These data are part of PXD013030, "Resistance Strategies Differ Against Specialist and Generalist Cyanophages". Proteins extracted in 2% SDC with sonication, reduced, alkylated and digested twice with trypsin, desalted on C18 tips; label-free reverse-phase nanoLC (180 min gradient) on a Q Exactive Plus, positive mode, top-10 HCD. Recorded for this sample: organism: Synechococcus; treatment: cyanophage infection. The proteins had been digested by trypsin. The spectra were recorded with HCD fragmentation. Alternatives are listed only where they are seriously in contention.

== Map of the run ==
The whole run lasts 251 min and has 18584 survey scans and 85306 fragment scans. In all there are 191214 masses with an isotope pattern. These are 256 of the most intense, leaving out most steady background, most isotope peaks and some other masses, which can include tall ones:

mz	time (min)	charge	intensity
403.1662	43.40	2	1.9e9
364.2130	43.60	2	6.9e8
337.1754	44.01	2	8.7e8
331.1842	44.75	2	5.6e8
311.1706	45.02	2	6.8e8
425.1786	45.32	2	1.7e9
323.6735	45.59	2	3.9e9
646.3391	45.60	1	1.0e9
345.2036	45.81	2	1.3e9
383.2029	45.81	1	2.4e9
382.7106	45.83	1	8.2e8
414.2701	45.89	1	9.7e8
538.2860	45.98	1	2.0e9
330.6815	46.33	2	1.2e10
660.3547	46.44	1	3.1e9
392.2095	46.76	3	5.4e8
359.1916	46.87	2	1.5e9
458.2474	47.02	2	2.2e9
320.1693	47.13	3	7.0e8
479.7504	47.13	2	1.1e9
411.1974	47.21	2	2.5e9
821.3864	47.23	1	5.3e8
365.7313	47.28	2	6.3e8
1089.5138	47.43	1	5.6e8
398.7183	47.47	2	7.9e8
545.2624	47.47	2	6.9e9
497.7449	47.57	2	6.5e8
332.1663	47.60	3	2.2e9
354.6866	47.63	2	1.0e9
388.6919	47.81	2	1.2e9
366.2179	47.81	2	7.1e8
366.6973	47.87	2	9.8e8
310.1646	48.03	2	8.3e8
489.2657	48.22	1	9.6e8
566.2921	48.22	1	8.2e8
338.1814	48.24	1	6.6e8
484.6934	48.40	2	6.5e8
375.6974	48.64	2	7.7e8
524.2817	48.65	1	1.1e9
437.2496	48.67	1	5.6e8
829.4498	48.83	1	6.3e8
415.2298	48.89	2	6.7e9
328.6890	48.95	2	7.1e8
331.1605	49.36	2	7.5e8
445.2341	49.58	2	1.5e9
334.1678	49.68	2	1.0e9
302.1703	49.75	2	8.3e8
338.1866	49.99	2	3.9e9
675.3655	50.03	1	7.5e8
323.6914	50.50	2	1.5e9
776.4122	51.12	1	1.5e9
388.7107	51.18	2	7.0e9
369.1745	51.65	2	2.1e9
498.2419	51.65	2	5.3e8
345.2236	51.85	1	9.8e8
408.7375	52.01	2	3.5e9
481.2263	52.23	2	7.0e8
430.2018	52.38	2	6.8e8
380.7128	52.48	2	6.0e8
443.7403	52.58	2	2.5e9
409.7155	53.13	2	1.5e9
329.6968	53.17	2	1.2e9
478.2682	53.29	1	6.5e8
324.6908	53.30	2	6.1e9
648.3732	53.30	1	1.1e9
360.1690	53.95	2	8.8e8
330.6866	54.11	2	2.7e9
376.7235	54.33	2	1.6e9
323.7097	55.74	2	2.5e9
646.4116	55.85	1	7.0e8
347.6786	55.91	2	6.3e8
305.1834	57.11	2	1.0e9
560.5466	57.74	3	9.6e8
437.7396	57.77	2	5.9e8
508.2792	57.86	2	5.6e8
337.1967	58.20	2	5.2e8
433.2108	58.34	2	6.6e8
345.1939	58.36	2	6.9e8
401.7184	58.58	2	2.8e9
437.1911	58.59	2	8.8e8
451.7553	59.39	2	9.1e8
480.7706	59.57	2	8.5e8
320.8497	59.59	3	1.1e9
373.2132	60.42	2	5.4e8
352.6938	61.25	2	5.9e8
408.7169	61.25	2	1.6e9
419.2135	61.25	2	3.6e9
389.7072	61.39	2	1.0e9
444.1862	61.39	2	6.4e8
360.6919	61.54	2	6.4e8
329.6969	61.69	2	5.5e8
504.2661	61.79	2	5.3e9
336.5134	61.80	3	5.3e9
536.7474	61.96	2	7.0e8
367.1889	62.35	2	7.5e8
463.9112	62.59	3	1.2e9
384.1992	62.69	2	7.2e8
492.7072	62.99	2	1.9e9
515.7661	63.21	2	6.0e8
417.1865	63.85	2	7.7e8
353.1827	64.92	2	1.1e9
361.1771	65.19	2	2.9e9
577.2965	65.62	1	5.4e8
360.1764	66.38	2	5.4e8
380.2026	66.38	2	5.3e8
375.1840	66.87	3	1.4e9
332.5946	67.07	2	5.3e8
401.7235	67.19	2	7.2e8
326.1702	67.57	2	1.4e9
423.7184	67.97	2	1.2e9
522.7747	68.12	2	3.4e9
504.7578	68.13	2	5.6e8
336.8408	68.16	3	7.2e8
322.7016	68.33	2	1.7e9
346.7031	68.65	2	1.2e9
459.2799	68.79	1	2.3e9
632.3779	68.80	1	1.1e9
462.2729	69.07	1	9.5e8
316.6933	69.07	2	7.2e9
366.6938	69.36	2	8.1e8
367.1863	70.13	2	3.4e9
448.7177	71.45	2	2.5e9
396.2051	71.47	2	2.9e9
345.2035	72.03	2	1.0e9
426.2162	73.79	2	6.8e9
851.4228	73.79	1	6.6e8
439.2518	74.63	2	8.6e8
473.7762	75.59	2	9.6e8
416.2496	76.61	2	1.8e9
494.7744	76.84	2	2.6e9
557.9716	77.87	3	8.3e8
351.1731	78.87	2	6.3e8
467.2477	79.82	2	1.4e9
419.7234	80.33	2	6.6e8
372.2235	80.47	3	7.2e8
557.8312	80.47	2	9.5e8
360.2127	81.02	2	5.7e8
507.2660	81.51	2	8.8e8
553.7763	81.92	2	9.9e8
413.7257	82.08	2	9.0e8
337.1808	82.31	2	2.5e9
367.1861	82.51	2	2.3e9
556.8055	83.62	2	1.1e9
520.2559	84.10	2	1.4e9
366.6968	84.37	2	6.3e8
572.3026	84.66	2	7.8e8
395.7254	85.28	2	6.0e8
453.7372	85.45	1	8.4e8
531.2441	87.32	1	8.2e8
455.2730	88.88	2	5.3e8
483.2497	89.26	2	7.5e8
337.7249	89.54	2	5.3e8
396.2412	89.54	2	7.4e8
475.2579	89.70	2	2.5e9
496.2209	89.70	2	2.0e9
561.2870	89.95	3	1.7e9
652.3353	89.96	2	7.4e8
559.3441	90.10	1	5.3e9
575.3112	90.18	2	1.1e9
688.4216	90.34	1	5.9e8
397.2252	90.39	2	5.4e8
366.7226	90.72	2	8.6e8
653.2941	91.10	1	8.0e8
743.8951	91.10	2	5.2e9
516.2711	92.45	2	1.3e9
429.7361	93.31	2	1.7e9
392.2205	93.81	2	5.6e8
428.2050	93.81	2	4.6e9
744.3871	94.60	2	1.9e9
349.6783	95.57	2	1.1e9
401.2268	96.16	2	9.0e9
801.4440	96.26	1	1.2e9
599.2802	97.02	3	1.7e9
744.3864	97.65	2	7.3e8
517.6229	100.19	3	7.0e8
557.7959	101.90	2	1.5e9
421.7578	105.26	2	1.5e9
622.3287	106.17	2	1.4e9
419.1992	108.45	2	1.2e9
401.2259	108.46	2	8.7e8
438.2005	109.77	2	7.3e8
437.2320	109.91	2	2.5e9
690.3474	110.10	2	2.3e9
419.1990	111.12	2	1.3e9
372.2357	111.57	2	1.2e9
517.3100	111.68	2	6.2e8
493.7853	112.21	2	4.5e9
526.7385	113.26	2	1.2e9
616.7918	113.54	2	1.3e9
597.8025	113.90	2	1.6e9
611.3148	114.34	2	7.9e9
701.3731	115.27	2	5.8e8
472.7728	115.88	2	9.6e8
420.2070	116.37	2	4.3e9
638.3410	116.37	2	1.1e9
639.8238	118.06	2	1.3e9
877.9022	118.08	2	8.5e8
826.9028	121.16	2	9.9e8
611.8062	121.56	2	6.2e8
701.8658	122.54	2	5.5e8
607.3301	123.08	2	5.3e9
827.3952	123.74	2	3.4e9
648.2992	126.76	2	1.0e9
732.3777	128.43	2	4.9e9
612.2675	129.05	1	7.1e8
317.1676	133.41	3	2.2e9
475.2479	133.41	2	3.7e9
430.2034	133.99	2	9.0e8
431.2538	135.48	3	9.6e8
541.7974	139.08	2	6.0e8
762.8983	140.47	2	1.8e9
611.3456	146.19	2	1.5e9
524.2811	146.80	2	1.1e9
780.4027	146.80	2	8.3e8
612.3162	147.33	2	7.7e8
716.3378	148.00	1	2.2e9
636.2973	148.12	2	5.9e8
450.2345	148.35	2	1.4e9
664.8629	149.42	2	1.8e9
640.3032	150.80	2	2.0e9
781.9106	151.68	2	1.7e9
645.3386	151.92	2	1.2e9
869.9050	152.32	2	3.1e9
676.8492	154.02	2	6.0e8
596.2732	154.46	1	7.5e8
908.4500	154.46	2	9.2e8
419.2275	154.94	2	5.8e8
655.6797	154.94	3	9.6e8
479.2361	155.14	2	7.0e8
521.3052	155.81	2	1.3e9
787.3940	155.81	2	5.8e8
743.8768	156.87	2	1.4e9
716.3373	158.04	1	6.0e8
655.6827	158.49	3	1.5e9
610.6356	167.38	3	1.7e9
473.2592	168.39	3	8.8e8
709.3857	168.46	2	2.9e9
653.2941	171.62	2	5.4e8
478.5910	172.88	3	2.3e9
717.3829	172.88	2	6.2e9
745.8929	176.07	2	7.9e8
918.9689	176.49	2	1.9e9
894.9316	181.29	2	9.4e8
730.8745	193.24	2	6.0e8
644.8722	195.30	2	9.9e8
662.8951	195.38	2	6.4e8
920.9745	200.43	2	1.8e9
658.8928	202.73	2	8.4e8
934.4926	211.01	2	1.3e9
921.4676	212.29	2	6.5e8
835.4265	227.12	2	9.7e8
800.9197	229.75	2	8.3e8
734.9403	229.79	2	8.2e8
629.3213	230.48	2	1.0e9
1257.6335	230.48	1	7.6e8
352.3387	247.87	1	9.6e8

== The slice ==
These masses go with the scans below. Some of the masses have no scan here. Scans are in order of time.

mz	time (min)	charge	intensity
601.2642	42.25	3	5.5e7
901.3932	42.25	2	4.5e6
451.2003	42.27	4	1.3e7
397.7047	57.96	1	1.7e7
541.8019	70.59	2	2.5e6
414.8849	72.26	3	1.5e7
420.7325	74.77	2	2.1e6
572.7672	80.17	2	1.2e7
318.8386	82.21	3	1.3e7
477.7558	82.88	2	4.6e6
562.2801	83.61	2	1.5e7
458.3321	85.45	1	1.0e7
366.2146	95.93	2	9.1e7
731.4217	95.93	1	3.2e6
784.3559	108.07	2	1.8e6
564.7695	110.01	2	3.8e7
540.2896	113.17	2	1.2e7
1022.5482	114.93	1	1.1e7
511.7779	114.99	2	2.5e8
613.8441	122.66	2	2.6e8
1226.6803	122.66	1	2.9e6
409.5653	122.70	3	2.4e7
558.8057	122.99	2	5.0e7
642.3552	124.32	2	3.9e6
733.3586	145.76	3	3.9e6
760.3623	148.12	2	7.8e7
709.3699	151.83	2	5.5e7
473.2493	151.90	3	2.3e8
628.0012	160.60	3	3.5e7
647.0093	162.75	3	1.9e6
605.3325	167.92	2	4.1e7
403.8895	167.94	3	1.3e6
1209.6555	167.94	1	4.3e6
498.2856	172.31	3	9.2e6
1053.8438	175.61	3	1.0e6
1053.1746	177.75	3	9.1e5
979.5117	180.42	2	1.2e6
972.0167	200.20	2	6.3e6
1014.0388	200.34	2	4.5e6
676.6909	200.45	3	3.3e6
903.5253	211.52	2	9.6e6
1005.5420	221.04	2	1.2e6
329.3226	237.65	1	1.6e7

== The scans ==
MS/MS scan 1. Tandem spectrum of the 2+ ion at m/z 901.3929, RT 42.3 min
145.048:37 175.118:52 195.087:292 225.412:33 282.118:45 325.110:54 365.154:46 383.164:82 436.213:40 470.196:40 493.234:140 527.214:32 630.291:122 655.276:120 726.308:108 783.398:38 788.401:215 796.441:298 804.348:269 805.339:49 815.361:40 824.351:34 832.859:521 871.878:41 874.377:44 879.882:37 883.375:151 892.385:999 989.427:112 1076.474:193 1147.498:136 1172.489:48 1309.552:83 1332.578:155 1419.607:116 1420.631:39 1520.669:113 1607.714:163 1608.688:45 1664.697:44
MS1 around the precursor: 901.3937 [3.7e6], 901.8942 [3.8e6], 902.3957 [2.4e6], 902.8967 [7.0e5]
Plausible peptides:
1. HGSTSGQASSSGQHGSSSR, almost certain
Peaks accounted for:
m/z 175.118: y1
m/z 195.087: b2
m/z 282.118: b3
m/z 365.154: b4-18
m/z 383.164: b4
m/z 436.213: y4
m/z 470.196: b5
m/z 493.234: y5
m/z 527.214: b6
m/z 630.291: y6
m/z 655.276: b7
m/z 726.308: b8
m/z 804.348: y17(2+)
m/z 805.339: b18-18(2+)
m/z 815.361: y8
m/z 824.351: y18-17(2+)
m/z 832.859: y18(2+)
m/z 892.385: prec-18(2+)
m/z 989.427: y10
m/z 1076.474: y11
m/z 1147.498: y12
m/z 1172.489: b13
m/z 1309.552: b14
m/z 1332.578: y14
m/z 1419.607: y15
m/z 1520.669: y16
m/z 1607.714: y17
m/z 1664.697: y18

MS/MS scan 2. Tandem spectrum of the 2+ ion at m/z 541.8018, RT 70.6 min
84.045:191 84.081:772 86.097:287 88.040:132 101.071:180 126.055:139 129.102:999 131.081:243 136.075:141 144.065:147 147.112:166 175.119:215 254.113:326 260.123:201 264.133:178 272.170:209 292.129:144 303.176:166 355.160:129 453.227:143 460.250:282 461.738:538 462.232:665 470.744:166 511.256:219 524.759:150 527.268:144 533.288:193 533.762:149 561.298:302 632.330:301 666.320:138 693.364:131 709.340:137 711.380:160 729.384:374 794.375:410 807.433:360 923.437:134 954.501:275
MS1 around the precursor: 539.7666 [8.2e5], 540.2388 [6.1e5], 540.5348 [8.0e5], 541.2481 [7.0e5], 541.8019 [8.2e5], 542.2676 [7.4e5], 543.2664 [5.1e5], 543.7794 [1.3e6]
Plausible peptides:
1. KFAADFK[+57.0215]AK, less likely
2. KFAAD[+57.0215]FKAK, less likely
These differ only in where the modification sits.
Fragments explained for the leading candidate:
m/z 84.081: imm K-17
m/z 88.040: imm D
m/z 129.102: y1-18
m/z 147.112: y1
m/z 533.288: prec-17(2+)
m/z 807.433: y7
m/z 954.501: y8

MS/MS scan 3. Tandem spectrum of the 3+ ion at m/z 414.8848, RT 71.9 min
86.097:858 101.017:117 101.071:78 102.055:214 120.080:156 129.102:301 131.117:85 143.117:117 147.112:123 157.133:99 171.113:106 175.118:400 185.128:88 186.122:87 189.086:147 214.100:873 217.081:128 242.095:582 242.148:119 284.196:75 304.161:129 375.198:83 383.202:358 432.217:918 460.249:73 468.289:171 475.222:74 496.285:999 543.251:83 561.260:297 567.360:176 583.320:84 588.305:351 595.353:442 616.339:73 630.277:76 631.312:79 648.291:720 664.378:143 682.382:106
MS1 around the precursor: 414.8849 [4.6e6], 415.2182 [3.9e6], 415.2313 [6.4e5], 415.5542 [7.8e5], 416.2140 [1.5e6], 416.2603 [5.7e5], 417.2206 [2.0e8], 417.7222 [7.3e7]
Plausible peptides:
1. RPELVSEGAER, almost certain
Peaks accounted for:
m/z 86.097: imm L/I
m/z 102.055: imm E
m/z 175.118: y1
m/z 189.086: int. SE-28
m/z 217.081: int. SE
m/z 304.161: y2
m/z 375.198: y3
m/z 383.202: b3
m/z 432.217: y4
m/z 468.289: a4
m/z 496.285: b4
m/z 543.251: y5-18
m/z 561.260: y5
m/z 567.360: a5
m/z 595.353: b5
m/z 630.277: y6-18
m/z 648.291: y6
m/z 664.378: b6-18
m/z 682.382: b6

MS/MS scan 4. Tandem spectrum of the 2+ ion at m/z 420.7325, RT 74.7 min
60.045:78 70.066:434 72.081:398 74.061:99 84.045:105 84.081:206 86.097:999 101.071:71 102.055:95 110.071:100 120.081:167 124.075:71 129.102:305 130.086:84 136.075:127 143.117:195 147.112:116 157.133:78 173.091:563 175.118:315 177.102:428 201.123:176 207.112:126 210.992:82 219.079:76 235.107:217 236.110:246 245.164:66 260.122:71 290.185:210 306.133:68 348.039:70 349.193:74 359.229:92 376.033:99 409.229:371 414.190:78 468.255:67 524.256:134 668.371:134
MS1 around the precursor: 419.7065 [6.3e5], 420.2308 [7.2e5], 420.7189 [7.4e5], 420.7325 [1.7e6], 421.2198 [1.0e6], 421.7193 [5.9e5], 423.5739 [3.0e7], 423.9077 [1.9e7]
Plausible peptides:
1. RPDVISPG, less likely
Peaks accounted for:
m/z 60.045: imm S
m/z 70.066: imm P
m/z 72.081: imm V
m/z 86.097: imm L/I
m/z 173.091: y2
m/z 260.122: y3
m/z 468.255: b4
m/z 668.371: b6

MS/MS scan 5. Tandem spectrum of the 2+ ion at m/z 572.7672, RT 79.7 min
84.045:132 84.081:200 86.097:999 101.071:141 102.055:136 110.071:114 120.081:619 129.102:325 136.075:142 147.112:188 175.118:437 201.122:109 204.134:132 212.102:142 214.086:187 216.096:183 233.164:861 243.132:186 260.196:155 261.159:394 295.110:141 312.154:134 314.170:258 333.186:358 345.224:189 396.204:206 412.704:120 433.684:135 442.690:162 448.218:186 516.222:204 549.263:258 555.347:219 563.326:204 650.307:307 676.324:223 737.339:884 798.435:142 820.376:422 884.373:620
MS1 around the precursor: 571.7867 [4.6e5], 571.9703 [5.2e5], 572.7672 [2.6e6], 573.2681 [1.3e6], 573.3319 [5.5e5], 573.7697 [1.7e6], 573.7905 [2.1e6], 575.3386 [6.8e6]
Plausible peptides:
1. LFM[+15.9949]STTN[+0.9840]GTR, almost certain
Peaks accounted for:
m/z 86.097: imm L/I
m/z 120.081: imm F
m/z 175.118: y1
m/z 233.164: a2
m/z 261.159: b2
m/z 295.110: int. FM[+15.9949]
m/z 333.186: y3
m/z 433.684: y8-18(2+)
m/z 442.690: y8(2+)
m/z 448.218: y4
m/z 516.222: y9(2+)
m/z 549.263: y5
m/z 650.307: y6
m/z 737.339: y7
m/z 820.376: y8-64
m/z 884.373: y8

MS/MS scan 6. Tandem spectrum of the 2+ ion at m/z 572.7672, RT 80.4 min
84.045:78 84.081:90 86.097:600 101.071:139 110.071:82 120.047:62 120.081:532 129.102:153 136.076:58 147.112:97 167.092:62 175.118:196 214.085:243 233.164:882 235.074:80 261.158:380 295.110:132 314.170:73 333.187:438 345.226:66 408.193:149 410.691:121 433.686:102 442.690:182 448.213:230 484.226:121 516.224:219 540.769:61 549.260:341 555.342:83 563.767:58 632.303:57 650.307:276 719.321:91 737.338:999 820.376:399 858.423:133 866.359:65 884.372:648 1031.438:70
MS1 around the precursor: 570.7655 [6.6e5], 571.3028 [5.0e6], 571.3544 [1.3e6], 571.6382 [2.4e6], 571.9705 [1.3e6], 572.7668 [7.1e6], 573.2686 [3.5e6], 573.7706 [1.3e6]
Same precursor as scan 5. The peaks in common include scan 5's y3, y4, y5, y6, y7, y8, y8(2+) and y9(2+).
Plausible peptides:
1. LFM[+15.9949]STTN[+0.9840]GTR, almost certain
Peaks accounted for:
m/z 86.097: imm L/I
m/z 120.081: imm F
m/z 175.118: y1
m/z 233.164: a2
m/z 235.074: int. M[+15.9949]S
m/z 261.158: b2
m/z 295.110: int. FM[+15.9949]
m/z 333.187: y3
m/z 408.193: b3
m/z 410.691: y8-64(2+)
m/z 433.686: y8-18(2+)
m/z 442.690: y8(2+)
m/z 448.213: y4
m/z 484.226: y9-64(2+)
m/z 516.224: y9(2+)
m/z 540.769: prec-64(2+)
m/z 549.260: y5
m/z 650.307: y6
m/z 737.338: y7
m/z 820.376: y8-64
m/z 866.359: y8-18
m/z 884.372: y8
m/z 1031.438: y9

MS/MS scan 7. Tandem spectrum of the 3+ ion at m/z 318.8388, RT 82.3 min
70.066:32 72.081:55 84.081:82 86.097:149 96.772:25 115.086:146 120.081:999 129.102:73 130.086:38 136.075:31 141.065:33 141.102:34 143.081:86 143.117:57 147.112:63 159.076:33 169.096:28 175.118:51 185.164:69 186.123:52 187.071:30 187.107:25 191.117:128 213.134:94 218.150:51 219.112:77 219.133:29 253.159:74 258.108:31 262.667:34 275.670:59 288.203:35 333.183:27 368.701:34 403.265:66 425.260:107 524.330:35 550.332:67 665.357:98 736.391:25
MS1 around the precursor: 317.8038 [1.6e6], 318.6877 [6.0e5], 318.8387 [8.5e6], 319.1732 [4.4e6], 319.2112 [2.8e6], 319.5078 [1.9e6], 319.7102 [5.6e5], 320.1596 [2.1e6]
Plausible peptides:
1. FAADFK[+57.0215]AK, highly likely
Peaks accounted for:
m/z 84.081: imm K-17
m/z 115.086: int. AA-28
m/z 120.081: imm F
m/z 129.102: y1-18
m/z 130.086: y1-17
m/z 143.081: int. AA
m/z 147.112: y1
m/z 159.076: int. AD-28
m/z 187.071: int. AD
m/z 191.117: a2
m/z 218.150: y2
m/z 219.112: b2
m/z 258.108: int. AAD
m/z 275.670: y4(2+)
m/z 333.183: y5(2+)
m/z 368.701: y6(2+)
m/z 403.265: y3
m/z 550.332: y4
m/z 665.357: y5
m/z 736.391: y6

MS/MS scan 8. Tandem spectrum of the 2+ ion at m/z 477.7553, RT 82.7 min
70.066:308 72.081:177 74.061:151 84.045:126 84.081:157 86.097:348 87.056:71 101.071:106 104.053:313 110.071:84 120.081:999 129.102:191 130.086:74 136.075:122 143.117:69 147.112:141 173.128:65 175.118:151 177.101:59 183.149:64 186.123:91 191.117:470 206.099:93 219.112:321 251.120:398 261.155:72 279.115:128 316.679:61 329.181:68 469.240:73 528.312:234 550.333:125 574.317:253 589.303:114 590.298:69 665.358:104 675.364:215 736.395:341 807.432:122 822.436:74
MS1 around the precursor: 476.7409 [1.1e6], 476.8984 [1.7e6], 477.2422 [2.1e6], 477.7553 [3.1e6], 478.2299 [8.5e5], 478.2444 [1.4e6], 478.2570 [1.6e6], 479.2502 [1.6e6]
Same neutral mass as scan 7, at another charge and at about the same time. Recurring here: that scan's b2, y1, y4, y5 and y6.
Plausible peptides:
1. FAADFK[+57.0215]AK, more likely than not
Peaks accounted for:
m/z 84.081: imm K-17
m/z 120.081: imm F
m/z 129.102: y1-18
m/z 130.086: y1-17
m/z 147.112: y1
m/z 191.117: a2
m/z 219.112: b2
m/z 469.240: prec-17(2+)
m/z 550.333: y4
m/z 665.358: y5
m/z 736.395: y6
m/z 807.432: y7

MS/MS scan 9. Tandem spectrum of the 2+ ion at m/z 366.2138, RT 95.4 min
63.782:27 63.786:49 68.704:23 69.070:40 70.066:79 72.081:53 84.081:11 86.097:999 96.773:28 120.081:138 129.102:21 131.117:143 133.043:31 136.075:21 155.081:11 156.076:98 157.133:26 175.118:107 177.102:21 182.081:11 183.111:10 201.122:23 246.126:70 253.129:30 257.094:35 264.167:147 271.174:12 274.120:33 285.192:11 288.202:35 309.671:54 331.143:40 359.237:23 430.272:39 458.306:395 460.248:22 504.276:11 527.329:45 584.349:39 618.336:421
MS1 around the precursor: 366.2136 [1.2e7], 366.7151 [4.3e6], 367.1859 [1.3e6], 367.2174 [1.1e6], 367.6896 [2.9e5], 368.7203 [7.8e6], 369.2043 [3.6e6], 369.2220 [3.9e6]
Plausible peptides:
1. FGPAAIR, almost certain
Peaks accounted for:
m/z 70.066: imm P
m/z 86.097: imm L/I
m/z 120.081: imm F
m/z 155.081: int. GP
m/z 175.118: y1
m/z 177.102: a2
m/z 264.167: y5(2+)
m/z 271.174: y2-17
m/z 288.202: y2
m/z 359.237: y3
m/z 430.272: y4
m/z 527.329: y5
m/z 584.349: y6

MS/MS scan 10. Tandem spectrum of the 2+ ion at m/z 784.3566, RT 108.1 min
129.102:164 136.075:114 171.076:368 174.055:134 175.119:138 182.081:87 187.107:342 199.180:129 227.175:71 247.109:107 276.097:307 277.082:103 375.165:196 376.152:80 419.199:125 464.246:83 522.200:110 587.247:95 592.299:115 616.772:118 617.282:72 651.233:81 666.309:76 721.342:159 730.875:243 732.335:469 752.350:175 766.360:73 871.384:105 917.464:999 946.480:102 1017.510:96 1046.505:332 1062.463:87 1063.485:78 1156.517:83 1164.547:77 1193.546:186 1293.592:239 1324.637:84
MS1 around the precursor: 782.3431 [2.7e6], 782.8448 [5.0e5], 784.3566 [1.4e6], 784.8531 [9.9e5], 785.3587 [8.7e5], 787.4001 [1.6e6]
Plausible peptides:
1. GW[+31.9898]VM[+15.9949]EPVEQTTSR, highly likely
Peaks accounted for:
m/z 175.119: y1
m/z 276.097: b2
m/z 375.165: b3
m/z 376.152: int. VM[+15.9949]E
m/z 464.246: y4
m/z 522.200: b4
m/z 587.247: b5-64
m/z 592.299: y5
m/z 651.233: b5
m/z 721.342: y6
m/z 752.350: prec-64(2+)
m/z 917.464: y8
m/z 1046.505: y9
m/z 1193.546: y10

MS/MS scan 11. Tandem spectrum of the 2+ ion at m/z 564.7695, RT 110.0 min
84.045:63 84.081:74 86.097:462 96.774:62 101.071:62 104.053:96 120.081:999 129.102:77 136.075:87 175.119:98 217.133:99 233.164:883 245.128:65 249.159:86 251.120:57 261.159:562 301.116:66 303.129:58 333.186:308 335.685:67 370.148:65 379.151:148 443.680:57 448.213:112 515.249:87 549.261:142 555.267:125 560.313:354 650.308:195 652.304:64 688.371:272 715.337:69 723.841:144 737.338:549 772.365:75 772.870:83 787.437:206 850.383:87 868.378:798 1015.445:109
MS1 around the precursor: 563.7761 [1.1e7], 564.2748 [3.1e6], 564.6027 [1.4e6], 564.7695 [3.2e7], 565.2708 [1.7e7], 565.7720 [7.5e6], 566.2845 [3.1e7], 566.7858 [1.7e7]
Against scan 5, this peptide measures about 16.00 Da lighter. Recurring here: that scan's b2, y1, y3, y4, y5, y6 and y7. Moved by the same mass: that scan's y8 to 868.378.
Plausible peptides:
1. LFMSTTN[+0.9840]GTR, almost certain
Peaks accounted for:
m/z 86.097: imm L/I
m/z 104.053: imm M
m/z 120.081: imm F
m/z 175.119: y1
m/z 233.164: a2
m/z 261.159: b2
m/z 333.186: y3
m/z 448.213: y4
m/z 549.261: y5
m/z 650.308: y6
m/z 737.338: y7
m/z 868.378: y8
m/z 1015.445: y9

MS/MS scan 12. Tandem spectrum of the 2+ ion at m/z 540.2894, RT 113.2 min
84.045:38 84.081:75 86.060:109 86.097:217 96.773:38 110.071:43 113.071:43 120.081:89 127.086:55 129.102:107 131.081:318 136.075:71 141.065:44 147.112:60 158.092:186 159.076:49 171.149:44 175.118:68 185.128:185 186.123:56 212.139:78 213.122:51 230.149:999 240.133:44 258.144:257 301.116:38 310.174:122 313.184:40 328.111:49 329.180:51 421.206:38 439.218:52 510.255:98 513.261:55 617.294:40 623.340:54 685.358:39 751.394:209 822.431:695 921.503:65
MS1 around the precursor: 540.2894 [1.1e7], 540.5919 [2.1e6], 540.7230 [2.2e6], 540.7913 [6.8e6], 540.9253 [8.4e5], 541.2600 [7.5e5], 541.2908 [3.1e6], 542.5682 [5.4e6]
Plausible peptides:
1. [+57.0215]-TVAGAIAEYK, highly likely
Peaks accounted for:
m/z 84.045: imm E-18
m/z 84.081: imm K-17
m/z 86.097: imm L/I
m/z 129.102: y1-18
m/z 131.081: a1
m/z 136.075: imm Y
m/z 147.112: y1
m/z 159.076: b1
m/z 185.128: int. AI
m/z 230.149: a2
m/z 240.133: b2-18
m/z 258.144: b2
m/z 310.174: y2
m/z 313.184: int. AGAI
m/z 329.180: b3
m/z 421.206: y3-18
m/z 439.218: y3
m/z 510.255: y4
m/z 623.340: y5
m/z 751.394: y7
m/z 822.431: y8
m/z 921.503: y9

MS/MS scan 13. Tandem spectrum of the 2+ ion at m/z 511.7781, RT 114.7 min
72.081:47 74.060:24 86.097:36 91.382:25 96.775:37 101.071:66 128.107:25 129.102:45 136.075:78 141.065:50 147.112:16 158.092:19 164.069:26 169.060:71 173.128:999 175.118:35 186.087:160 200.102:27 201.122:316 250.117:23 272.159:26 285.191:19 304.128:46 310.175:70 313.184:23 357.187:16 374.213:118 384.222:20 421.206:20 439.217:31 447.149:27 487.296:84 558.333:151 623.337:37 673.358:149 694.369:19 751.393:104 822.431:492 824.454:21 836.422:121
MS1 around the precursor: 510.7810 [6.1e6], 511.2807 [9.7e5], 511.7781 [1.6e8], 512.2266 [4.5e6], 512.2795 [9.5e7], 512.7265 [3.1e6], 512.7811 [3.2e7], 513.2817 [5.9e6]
Compared with scan 12, this peptide measures about 57.02 Da lighter. Shared peaks include that scan's y1, y2, y3, y5, y7 and y8. Shifted by that mass: that scan's b2 to 201.122, b3 to 272.159.
Plausible peptides:
1. TVAGAIAEYK, highly likely
Peaks accounted for:
m/z 72.081: imm V
m/z 74.060: a1
m/z 86.097: imm L/I
m/z 129.102: y1-18
m/z 136.075: imm Y
m/z 147.112: y1
m/z 173.128: a2
m/z 200.102: int. AGA
m/z 201.122: b2
m/z 272.159: b3
m/z 310.175: y2
m/z 313.184: int. AGAI
m/z 421.206: y3-18
m/z 439.217: y3
m/z 623.337: y5
m/z 694.369: y6
m/z 751.393: y7
m/z 822.431: y8

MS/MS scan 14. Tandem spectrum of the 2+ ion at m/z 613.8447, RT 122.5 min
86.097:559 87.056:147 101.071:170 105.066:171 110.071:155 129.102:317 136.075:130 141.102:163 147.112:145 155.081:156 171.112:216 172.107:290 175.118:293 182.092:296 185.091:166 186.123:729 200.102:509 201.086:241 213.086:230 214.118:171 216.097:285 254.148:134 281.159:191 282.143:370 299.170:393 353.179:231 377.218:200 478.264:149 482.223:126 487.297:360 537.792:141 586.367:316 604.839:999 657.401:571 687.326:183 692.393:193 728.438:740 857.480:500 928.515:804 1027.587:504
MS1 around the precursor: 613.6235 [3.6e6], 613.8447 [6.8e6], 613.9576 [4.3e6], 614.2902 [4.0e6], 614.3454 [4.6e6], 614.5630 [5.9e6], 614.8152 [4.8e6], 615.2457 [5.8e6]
Plausible peptides:
1. QAVAEAAVAQIR, almost certain
Peaks accounted for:
m/z 86.097: imm L/I
m/z 101.071: a1
m/z 171.112: int. AV
m/z 172.107: a2
m/z 175.118: y1
m/z 182.092: b2-18
m/z 200.102: b2
m/z 201.086: int. AE
m/z 281.159: b3-18
m/z 282.143: b3-17
m/z 299.170: b3
m/z 353.179: b4-17
m/z 482.223: b5-17
m/z 487.297: y4
m/z 586.367: y5
m/z 604.839: prec-18(2+)
m/z 657.401: y6
m/z 728.438: y7
m/z 857.480: y8
m/z 928.515: y9
m/z 1027.587: y10

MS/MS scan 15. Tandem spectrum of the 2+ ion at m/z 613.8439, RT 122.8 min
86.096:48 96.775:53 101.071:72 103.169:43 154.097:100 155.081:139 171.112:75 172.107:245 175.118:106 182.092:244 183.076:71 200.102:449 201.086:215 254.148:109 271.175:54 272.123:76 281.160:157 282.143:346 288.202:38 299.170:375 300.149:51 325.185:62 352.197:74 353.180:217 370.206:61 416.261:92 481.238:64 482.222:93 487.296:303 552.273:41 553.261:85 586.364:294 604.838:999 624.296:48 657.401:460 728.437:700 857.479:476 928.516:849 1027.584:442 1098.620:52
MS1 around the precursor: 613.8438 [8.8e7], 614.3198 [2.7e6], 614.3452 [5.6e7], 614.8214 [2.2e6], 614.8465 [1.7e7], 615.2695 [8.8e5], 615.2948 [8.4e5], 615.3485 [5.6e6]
The same precursor as scan 14 and at about the same time. Recurring here: scan 14's y1, y4, y5, y6, y7, y8, y9 and y10.
Plausible peptides:
1. QAVAEAAVAQIR, almost certain
Peaks accounted for:
m/z 86.096: imm L/I
m/z 101.071: a1
m/z 171.112: int. AV
m/z 172.107: a2
m/z 175.118: y1
m/z 182.092: b2-18
m/z 183.076: b2-17
m/z 200.102: b2
m/z 201.086: int. AE
m/z 271.175: a3
m/z 272.123: int. AEA
m/z 281.160: b3-18
m/z 282.143: b3-17
m/z 288.202: y2
m/z 299.170: b3
m/z 352.197: b4-18
m/z 353.180: b4-17
m/z 370.206: b4
m/z 416.261: y3
m/z 481.238: b5-18
m/z 482.222: b5-17
m/z 487.296: y4
m/z 552.273: b6-18
m/z 553.261: b6-17
m/z 586.364: y5
m/z 604.838: prec-18(2+)
m/z 624.296: b7-17
m/z 657.401: y6
m/z 728.437: y7
m/z 857.479: y8
m/z 928.516: y9
m/z 1027.584: y10
m/z 1098.620: y11

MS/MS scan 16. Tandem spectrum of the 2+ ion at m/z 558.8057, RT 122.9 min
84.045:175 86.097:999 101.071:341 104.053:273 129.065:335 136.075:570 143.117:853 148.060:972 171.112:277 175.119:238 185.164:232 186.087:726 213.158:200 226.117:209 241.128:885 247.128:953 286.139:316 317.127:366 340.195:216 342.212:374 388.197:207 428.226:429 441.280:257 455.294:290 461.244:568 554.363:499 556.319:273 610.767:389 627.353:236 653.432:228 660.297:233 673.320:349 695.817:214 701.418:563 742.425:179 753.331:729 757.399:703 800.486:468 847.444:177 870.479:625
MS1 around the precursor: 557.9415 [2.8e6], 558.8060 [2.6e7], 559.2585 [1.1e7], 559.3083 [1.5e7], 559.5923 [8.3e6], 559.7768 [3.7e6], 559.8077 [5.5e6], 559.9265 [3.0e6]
Plausible peptides:
1. GAGMVGK[+57.0215]VIVE, more likely than not
Peaks accounted for:
m/z 84.045: imm E-18
m/z 86.097: imm L/I
m/z 101.071: a2
m/z 104.053: imm M
m/z 129.065: b2
m/z 148.060: y1
m/z 185.164: int. VI-28
m/z 186.087: b3
m/z 213.158: int. VI
m/z 247.128: y2
m/z 317.127: b4
m/z 342.212: int. VGK[+57.0215]
m/z 441.280: int. VGK[+57.0215]V
m/z 455.294: int. GK[+57.0215]VI
m/z 701.418: y6
m/z 757.399: b8
m/z 800.486: y7
m/z 870.479: b9

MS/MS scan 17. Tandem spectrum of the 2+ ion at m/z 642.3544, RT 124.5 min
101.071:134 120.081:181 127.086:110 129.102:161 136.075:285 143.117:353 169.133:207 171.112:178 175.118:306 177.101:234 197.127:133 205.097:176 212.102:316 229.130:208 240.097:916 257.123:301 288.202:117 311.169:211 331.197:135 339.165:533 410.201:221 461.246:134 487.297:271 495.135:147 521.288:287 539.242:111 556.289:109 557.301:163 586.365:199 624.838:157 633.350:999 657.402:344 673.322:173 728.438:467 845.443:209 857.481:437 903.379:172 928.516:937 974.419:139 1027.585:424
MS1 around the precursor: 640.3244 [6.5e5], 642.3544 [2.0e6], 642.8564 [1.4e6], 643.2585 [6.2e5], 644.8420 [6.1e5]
Plausible peptides: no peptide assigned

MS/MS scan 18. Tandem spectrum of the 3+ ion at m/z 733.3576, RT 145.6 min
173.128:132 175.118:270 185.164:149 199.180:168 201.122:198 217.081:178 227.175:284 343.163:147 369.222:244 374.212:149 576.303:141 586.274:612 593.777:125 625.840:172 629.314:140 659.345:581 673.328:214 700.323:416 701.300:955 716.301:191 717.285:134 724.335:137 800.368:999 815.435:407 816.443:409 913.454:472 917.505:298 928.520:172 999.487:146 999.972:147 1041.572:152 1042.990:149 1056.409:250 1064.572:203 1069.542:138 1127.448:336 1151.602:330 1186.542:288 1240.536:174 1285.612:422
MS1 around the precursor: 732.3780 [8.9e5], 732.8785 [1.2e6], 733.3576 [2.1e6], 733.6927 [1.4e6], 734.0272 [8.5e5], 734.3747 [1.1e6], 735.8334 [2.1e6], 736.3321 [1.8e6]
Plausible peptides:
1. ISTFGESHGGGVGVIVDGC[+57.0215]PPR, highly likely
Peaks accounted for:
m/z 173.128: a2
m/z 175.118: y1
m/z 201.122: b2
m/z 217.081: int. ES
m/z 369.222: y3
m/z 586.274: y5
m/z 593.777: b13(2+)
m/z 701.300: y6
m/z 800.368: y7
m/z 913.454: y8
m/z 1042.990: y21(2+)
m/z 1069.542: y10
m/z 1186.542: b13
m/z 1285.612: b14

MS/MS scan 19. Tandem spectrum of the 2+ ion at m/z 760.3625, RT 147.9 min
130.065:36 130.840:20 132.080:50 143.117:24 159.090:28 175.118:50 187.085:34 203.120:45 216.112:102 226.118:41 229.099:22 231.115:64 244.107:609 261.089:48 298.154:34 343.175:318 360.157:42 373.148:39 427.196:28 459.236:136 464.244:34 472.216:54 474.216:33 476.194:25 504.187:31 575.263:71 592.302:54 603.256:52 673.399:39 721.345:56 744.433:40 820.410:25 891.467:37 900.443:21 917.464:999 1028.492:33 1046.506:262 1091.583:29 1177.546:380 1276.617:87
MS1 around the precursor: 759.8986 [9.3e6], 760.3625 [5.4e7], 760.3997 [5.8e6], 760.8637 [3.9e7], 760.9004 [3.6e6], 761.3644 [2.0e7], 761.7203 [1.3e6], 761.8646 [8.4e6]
Compared with scan 10, this peptide measures about 47.99 Da lighter. Recurring here: scan 10's y1, y4, y5, y6, y8 and y9. Shifted by that mass: that scan's b4 to 474.216, b5 to 603.256.
Plausible peptides:
1. GWVMEPVEQTTSR, almost certain
Peaks accounted for:
m/z 159.090: imm W
m/z 175.118: y1
m/z 203.120: int. VM-28
m/z 216.112: a2
m/z 231.115: int. VM
m/z 244.107: b2
m/z 261.089: int. ME
m/z 343.175: b3
m/z 360.157: int. VME
m/z 459.236: y8(2+)
m/z 464.244: y4
m/z 474.216: b4
m/z 575.263: a5
m/z 592.302: y5
m/z 603.256: b5
m/z 721.345: y6
m/z 820.410: y7
m/z 900.443: y8-17
m/z 917.464: y8
m/z 1028.492: y9-18
m/z 1046.506: y9
m/z 1177.546: y10
m/z 1276.617: y11

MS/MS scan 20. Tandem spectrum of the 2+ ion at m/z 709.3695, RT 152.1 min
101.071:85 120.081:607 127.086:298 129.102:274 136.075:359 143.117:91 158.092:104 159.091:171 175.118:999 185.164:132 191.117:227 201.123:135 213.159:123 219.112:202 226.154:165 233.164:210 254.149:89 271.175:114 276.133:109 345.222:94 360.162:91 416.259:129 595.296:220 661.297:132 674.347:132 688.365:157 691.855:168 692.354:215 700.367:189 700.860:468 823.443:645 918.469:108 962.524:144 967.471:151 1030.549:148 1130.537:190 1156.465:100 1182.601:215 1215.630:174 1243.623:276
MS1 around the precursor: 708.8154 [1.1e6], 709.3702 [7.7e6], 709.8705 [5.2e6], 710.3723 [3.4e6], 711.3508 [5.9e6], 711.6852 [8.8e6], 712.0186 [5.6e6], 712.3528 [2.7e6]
Plausible peptides:
1. FAGYRPQFYIR, almost certain
Peaks accounted for:
m/z 101.071: imm Q
m/z 120.081: imm F
m/z 136.075: imm Y
m/z 158.092: y1-17
m/z 175.118: y1
m/z 191.117: a2
m/z 219.112: b2
m/z 271.175: y2-17
m/z 276.133: b3
m/z 595.296: b5
m/z 692.354: b6
m/z 700.367: prec-18(2+)
m/z 700.860: prec-17(2+)
m/z 823.443: y6
m/z 962.524: y7-17
m/z 967.471: b8
m/z 1130.537: b9
m/z 1182.601: y9-17
m/z 1215.630: a10
m/z 1243.623: b10

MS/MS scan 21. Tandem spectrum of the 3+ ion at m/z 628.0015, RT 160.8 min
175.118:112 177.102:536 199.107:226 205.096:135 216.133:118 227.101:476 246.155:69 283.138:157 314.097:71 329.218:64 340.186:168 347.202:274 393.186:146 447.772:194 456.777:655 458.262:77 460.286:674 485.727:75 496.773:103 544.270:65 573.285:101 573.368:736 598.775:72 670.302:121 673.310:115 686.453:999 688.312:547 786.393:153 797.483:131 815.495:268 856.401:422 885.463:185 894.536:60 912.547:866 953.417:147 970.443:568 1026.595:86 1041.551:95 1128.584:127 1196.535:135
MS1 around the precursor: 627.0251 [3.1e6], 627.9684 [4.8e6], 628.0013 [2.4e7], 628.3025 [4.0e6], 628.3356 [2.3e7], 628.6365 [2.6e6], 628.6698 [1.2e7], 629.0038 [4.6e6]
Plausible peptides:
1. SKLEDDPANPELILTAR, almost certain
Peaks accounted for:
m/z 175.118: y1
m/z 199.107: b2-17
m/z 216.133: b2
m/z 227.101: int. PE
m/z 246.155: y2
m/z 283.138: int. PAN
m/z 329.218: b3
m/z 340.186: int. PEL
m/z 347.202: y3
m/z 393.186: b7(2+)
m/z 447.772: y8-18(2+)
m/z 456.777: y8(2+)
m/z 458.262: b4
m/z 460.286: y4
m/z 485.727: b9(2+)
m/z 573.285: b5
m/z 573.368: y5
m/z 598.775: b11(2+)
m/z 670.302: b6-18
m/z 686.453: y6
m/z 688.312: b6
m/z 797.483: y7-18
m/z 815.495: y7
m/z 856.401: b8
m/z 894.536: y8-18
m/z 912.547: y8
m/z 953.417: b9-17
m/z 970.443: b9
m/z 1026.595: y9
m/z 1196.535: b11

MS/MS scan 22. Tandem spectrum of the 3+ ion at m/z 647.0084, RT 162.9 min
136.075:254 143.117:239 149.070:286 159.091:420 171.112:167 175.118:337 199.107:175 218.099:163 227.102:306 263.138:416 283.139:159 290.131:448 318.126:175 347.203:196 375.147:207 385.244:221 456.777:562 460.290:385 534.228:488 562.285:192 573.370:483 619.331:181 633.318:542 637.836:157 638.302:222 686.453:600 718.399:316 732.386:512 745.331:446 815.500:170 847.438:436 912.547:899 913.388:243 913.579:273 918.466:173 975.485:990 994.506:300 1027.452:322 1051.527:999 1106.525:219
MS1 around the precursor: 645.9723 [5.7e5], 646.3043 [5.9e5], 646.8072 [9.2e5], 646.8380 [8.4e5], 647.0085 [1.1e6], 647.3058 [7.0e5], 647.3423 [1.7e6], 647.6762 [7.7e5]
Plausible peptides:
1. SK[+57.0215]LEDDPANPELILTAR, less likely
2. SKLE[+57.0215]DDPANPELILTAR, less likely
3. SKLEDD[+57.0215]PANPELILTAR, less likely
4. SKLED[+57.0215]DPANPELILTAR, less likely
These differ only in where the modification sits.
Fragments explained for the leading candidate:
m/z 175.118: y1
m/z 283.139: int. PAN
m/z 347.203: y3
m/z 456.777: y8(2+)
m/z 460.290: y4
m/z 573.370: y5
m/z 686.453: y6
m/z 745.331: b6
m/z 815.500: y7
m/z 847.438: b15(2+)
m/z 912.547: y8
m/z 1027.452: b9

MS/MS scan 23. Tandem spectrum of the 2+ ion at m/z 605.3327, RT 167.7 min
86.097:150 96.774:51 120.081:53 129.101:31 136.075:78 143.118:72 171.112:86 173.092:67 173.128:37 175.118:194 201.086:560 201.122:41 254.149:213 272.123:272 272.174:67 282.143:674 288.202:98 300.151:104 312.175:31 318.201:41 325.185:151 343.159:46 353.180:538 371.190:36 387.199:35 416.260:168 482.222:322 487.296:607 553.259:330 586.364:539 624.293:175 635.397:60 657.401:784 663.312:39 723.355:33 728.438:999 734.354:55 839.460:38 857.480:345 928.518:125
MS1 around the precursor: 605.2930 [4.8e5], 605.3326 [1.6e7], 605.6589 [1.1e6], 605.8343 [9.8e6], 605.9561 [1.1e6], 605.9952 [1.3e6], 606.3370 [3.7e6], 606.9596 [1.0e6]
Relative to scan 15, the neutral mass is about 17.02 Da lighter. The peaks in common include scan 15's y2, y3, y4, y5, y6, y7, y8 and y9. Shifted by that mass: scan 15's b3 to 282.143, b4 to 353.180.
Plausible peptides:
1. [-17.0265]-QAVAEAAVAQIR, almost certain
Peaks accounted for:
m/z 86.097: imm L/I
m/z 143.118: int. AV-28
m/z 171.112: int. AV
m/z 173.092: int. AE-28
m/z 175.118: y1
m/z 201.086: int. AE
m/z 254.149: a3
m/z 272.123: int. AEA
m/z 282.143: b3
m/z 288.202: y2
m/z 325.185: a4
m/z 343.159: int. AEAA
m/z 353.180: b4
m/z 371.190: int. AVAE
m/z 416.260: y3
m/z 482.222: b5
m/z 487.296: y4
m/z 553.259: b6
m/z 586.364: y5
m/z 624.293: b7
m/z 657.401: y6
m/z 728.438: y7
m/z 857.480: y8
m/z 928.518: y9

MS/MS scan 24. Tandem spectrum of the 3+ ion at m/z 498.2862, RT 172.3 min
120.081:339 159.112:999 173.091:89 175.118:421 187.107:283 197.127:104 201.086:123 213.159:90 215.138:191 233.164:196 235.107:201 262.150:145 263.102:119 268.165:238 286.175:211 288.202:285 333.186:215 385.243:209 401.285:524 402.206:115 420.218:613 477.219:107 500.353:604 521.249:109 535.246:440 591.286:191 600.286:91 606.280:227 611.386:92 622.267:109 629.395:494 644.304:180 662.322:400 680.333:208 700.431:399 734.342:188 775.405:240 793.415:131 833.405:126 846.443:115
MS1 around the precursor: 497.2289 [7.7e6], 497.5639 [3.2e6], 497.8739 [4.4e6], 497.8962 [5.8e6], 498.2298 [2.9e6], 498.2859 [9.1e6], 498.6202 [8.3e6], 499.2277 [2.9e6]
Plausible peptides:
1. EIQHTALAEVLLR, almost certain
Peaks accounted for:
m/z 173.091: int. TA
m/z 175.118: y1
m/z 201.086: int. AE
m/z 213.159: int. VL
m/z 215.138: a2
m/z 268.165: int. TAL-18
m/z 286.175: int. TAL
m/z 288.202: y2
m/z 401.285: y3
m/z 500.353: y4
m/z 591.286: b5-18
m/z 611.386: y5-18
m/z 629.395: y5
m/z 662.322: b6-18
m/z 680.333: b6
m/z 700.431: y6
m/z 775.405: b7-18
m/z 793.415: b7
m/z 846.443: b8-18

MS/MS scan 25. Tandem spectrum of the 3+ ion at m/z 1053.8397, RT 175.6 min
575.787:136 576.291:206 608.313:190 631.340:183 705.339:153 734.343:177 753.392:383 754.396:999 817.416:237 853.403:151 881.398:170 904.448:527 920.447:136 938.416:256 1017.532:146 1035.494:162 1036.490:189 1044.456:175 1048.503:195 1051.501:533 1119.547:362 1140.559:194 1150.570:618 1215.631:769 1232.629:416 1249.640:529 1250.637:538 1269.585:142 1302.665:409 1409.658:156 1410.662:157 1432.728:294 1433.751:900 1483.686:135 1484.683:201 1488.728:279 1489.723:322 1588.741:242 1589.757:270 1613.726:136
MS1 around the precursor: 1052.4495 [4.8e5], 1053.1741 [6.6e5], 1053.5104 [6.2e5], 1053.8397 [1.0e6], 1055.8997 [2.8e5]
Plausible peptides:
1. HLVEEGSEGLVVC[+57.0215]GTTGESPTLSWQEQVK selected as M+3, almost certain
Peaks accounted for:
m/z 575.787: b11(2+)
m/z 576.291: b11(2+)+i
m/z 631.340: y5
m/z 705.339: b13(2+)
m/z 734.343: b7-18
m/z 817.416: y6
m/z 853.403: a8
m/z 881.398: b8
m/z 904.448: y7
m/z 938.416: b9
m/z 1017.532: y8
m/z 1051.501: b10
m/z 1150.570: b11
m/z 1215.631: y10
m/z 1249.640: b12
m/z 1250.637: b12+i
m/z 1302.665: y11
m/z 1409.658: b13
m/z 1410.662: b13+i
m/z 1488.728: y13
m/z 1489.723: y13+i
m/z 1589.757: y14

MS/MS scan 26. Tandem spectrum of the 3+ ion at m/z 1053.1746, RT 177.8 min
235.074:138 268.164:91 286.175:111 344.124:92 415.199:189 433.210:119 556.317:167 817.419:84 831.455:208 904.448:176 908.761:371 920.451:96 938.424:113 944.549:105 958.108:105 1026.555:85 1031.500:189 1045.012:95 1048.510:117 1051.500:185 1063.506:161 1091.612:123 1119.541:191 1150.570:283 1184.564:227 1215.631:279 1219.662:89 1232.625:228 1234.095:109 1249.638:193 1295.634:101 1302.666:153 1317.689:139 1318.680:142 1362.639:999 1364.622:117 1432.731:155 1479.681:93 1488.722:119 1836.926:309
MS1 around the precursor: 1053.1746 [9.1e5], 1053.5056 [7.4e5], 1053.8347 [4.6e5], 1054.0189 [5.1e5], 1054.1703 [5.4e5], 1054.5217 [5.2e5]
Plausible peptides:
1. HLVEEGSEGLVVC[+57.0215]GTTGESPTLSWQEQVK selected as M+1, highly likely
Peaks accounted for:
m/z 817.419: y6
m/z 904.448: y7
m/z 938.424: b9
m/z 1051.500: b10
m/z 1150.570: b11
m/z 1215.631: y10
m/z 1249.638: b12
m/z 1302.666: y11
m/z 1488.722: y13

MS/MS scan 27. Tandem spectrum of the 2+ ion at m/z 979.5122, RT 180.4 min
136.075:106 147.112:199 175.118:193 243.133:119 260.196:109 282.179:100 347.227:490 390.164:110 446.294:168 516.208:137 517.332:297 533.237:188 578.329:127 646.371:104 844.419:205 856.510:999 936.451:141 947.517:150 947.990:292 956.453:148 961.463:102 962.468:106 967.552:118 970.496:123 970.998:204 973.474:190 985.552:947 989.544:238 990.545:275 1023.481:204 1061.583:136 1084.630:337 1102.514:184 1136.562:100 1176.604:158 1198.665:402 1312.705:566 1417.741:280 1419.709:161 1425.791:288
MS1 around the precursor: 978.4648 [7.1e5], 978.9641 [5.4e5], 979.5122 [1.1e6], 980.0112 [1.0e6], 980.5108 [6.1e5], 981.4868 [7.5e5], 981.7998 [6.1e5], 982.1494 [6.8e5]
Plausible peptides:
1. LASNM[+15.9949]LNNVEPLEAVSLK, almost certain
Peaks accounted for:
m/z 147.112: y1
m/z 243.133: int. LE
m/z 260.196: y2
m/z 347.227: y3
m/z 446.294: y4
m/z 516.208: b5-17
m/z 517.332: y5
m/z 533.237: b5
m/z 646.371: y6
m/z 856.510: y8
m/z 947.517: prec-64(2+)
m/z 956.453: b9-17
m/z 970.998: prec-17(2+)
m/z 973.474: b9
m/z 985.552: y9
m/z 1084.630: y10
m/z 1102.514: b10
m/z 1198.665: y11
m/z 1312.705: y12
m/z 1425.791: y13

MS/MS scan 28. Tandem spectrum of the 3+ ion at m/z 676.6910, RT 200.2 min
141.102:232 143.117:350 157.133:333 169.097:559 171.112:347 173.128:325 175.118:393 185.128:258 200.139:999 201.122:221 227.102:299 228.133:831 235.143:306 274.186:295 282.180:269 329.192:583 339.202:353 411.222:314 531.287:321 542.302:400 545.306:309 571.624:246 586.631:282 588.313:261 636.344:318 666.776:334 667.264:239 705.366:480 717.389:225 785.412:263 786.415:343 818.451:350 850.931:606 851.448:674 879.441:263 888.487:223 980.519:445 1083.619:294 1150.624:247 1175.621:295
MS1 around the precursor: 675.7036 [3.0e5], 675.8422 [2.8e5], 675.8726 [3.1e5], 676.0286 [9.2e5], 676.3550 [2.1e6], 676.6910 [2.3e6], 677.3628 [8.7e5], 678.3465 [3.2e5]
Plausible peptides:
1. AIAN[+0.9840]AAPELPLM[+15.9949]LYNVPGR selected as M+1, more likely than not
2. AIANAAPELPLM[+15.9949]LYNVPGR selected as M+2, less likely
The 1 Da shift has two readings: isotope or deamidation.
Fragments explained for the leading candidate:
m/z 157.133: a2
m/z 175.118: y1
m/z 185.128: b2
m/z 329.192: y3
m/z 411.222: int. APEL
m/z 542.302: y5
m/z 588.313: y10(2+)
m/z 636.344: y11-17(2+)
m/z 705.366: y6
m/z 818.451: y7
m/z 1175.621: y10

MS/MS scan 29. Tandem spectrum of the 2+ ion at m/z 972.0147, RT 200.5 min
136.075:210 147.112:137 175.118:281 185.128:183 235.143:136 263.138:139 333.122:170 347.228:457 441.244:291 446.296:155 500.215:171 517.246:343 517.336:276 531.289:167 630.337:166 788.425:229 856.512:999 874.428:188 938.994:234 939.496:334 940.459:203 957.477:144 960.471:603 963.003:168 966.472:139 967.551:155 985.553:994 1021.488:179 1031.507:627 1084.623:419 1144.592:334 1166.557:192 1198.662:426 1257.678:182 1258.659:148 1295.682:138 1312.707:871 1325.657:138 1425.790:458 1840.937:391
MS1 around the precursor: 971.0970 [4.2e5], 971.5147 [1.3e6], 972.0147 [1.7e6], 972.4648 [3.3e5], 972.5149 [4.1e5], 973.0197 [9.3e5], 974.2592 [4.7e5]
Plausible peptides:
1. LASNMLNNVEPLEAVSLK selected as M+1, almost certain
Peaks accounted for:
m/z 147.112: y1
m/z 185.128: b2
m/z 333.122: int. SNM
m/z 347.228: y3
m/z 441.244: int. LNNV
m/z 446.296: y4
m/z 500.215: b5-17
m/z 517.246: b5
m/z 517.336: y5
m/z 856.512: y8
m/z 940.459: b9-17
m/z 957.477: b9
m/z 963.003: prec-17(2+)
m/z 967.551: y9-18
m/z 985.553: y9
m/z 1084.623: y10
m/z 1166.557: b11-17
m/z 1198.662: y11
m/z 1295.682: y12-17
m/z 1312.707: y12
m/z 1425.790: y13

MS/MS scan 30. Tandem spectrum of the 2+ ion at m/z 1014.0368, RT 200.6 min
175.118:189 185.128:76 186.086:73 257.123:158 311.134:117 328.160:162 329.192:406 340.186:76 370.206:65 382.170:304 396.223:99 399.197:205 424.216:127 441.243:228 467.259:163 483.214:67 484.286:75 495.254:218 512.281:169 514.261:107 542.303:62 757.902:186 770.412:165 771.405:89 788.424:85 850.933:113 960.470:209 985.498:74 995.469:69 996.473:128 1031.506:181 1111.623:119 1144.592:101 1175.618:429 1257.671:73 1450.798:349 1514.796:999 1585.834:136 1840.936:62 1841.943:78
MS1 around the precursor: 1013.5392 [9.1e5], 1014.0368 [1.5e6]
Plausible peptides:
1. AIANAAPELPLM[+15.9949]LYNVPGR selected as M+1, highly likely
Peaks accounted for:
m/z 175.118: y1
m/z 185.128: b2
m/z 186.086: int. AN
m/z 257.123: int. ANA
m/z 328.160: int. ANAA
m/z 329.192: y3
m/z 340.186: int. PEL
m/z 370.206: b4
m/z 424.216: b5-17
m/z 441.243: b5
m/z 484.286: a6
m/z 495.254: b6-17
m/z 512.281: b6
m/z 542.303: y5
m/z 757.902: y13(2+)
m/z 1111.623: y10-64
m/z 1175.618: y10
m/z 1450.798: y13-64
m/z 1514.796: y13
m/z 1585.834: y14
m/z 1841.943: y17

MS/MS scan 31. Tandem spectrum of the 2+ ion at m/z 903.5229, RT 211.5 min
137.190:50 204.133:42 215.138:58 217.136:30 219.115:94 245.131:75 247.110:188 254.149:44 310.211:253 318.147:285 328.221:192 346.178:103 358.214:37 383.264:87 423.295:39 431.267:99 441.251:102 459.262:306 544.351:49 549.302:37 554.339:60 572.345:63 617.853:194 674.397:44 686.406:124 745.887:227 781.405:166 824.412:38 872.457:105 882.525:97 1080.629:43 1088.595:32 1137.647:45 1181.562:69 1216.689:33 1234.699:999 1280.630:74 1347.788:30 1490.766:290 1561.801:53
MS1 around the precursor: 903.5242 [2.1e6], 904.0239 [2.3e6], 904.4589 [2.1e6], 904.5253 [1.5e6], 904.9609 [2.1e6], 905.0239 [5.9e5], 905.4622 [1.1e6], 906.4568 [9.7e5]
Plausible peptides:
1. LTLMIPGPTPVPE[+14.0157]SVLK, more likely than not
2. LTLMIPGPTPVPESVLK[+14.0157], less likely
These differ only in where the modification sits.
Fragments explained for the leading candidate:
m/z 215.138: b2
m/z 217.136: int. LM-28
m/z 245.131: int. LM
m/z 310.211: b3-18
m/z 328.221: b3
m/z 346.178: int. TLM
m/z 358.214: int. LMI
m/z 431.267: a4
m/z 441.251: b4-18
m/z 459.262: b4
m/z 544.351: a5
m/z 549.302: int. PGPTPV
m/z 554.339: b5-18
m/z 572.345: b5
m/z 617.853: y12(2+)
m/z 674.397: y13(2+)
m/z 686.406: y6
m/z 882.525: y8
m/z 1080.629: y10
m/z 1137.647: y11
m/z 1216.689: y12-18
m/z 1234.699: y12
m/z 1347.788: y13

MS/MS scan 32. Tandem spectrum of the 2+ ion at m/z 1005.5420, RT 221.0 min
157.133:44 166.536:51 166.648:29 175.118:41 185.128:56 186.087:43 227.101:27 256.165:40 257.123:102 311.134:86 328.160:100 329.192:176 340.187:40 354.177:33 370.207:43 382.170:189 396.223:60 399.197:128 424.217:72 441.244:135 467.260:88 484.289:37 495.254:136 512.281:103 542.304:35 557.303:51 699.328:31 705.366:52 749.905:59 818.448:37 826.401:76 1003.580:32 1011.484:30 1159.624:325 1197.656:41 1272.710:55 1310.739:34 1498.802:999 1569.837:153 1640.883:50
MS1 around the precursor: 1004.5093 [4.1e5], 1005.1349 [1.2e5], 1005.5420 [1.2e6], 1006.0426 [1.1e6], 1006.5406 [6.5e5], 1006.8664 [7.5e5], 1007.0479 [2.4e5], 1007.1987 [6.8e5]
Plausible peptides:
1. AIANAAPELPLMLYNVPGR, almost certain
Peaks accounted for:
m/z 157.133: a2
m/z 175.118: y1
m/z 185.128: b2
m/z 186.087: int. AN
m/z 227.101: int. PE
m/z 256.165: b3
m/z 257.123: int. ANA
m/z 328.160: int. ANAA
m/z 329.192: y3
m/z 340.187: int. PEL
m/z 354.177: int. NAAP
m/z 370.207: b4
m/z 424.217: b5-17
m/z 441.244: b5
m/z 484.289: a6
m/z 495.254: b6-17
m/z 512.281: b6
m/z 542.304: y5
m/z 705.366: y6
m/z 749.905: y13(2+)
m/z 818.448: y7
m/z 1159.624: y10
m/z 1272.710: y11
m/z 1498.802: y13
m/z 1569.837: y14
m/z 1640.883: y15

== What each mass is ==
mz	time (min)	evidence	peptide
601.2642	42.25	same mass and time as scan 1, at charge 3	HGSTSGQASSSGQHGSSSR
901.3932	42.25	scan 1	HGSTSGQASSSGQHGSSSR
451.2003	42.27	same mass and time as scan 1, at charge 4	HGSTSGQASSSGQHGSSSR
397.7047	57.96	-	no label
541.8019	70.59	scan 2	KFAADFK[+57.0215]AK (only a guess)
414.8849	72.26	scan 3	RPELVSEGAER
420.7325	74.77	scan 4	RPDVISPG (only a guess)
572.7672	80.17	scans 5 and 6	LFM[+15.9949]STTN[+0.9840]GTR
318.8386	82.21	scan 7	FAADFK[+57.0215]AK
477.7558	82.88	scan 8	FAADFK[+57.0215]AK (uncertain)
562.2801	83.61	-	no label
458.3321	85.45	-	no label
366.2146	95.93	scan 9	FGPAAIR
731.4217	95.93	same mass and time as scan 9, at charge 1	FGPAAIR
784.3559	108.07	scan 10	GW[+31.9898]VM[+15.9949]EPVEQTTSR
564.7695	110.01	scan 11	LFMSTTN[+0.9840]GTR
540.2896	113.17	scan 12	[+57.0215]-TVAGAIAEYK
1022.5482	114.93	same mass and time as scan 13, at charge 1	TVAGAIAEYK
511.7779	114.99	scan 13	TVAGAIAEYK
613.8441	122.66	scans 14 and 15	QAVAEAAVAQIR
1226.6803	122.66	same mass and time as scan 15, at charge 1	QAVAEAAVAQIR
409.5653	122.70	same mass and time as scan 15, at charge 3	QAVAEAAVAQIR
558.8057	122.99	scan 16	GAGMVGK[+57.0215]VIVE (uncertain)
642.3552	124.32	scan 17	no label
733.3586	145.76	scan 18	ISTFGESHGGGVGVIVDGC[+57.0215]PPR
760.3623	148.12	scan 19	GWVMEPVEQTTSR
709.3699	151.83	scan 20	FAGYRPQFYIR
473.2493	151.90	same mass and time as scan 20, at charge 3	FAGYRPQFYIR
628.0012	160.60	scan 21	SKLEDDPANPELILTAR
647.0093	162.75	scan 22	SK[+57.0215]LEDDPANPELILTAR (only a guess)
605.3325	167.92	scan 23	[-17.0265]-QAVAEAAVAQIR
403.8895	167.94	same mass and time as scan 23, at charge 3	[-17.0265]-QAVAEAAVAQIR
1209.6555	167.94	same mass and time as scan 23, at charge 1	[-17.0265]-QAVAEAAVAQIR
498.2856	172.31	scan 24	EIQHTALAEVLLR
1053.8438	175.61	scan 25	HLVEEGSEGLVVC[+57.0215]GTTGESPTLSWQEQVK selected as M+3
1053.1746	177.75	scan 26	HLVEEGSEGLVVC[+57.0215]GTTGESPTLSWQEQVK selected as M+1
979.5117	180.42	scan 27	LASNM[+15.9949]LNNVEPLEAVSLK
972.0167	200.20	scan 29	LASNMLNNVEPLEAVSLK selected as M+1
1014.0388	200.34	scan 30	AIANAAPELPLM[+15.9949]LYNVPGR selected as M+1
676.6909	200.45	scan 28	AIAN[+0.9840]AAPELPLM[+15.9949]LYNVPGR selected as M+1 (uncertain)
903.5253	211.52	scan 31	LTLMIPGPTPVPE[+14.0157]SVLK (site uncertain)
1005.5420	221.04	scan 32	AIANAAPELPLMLYNVPGR
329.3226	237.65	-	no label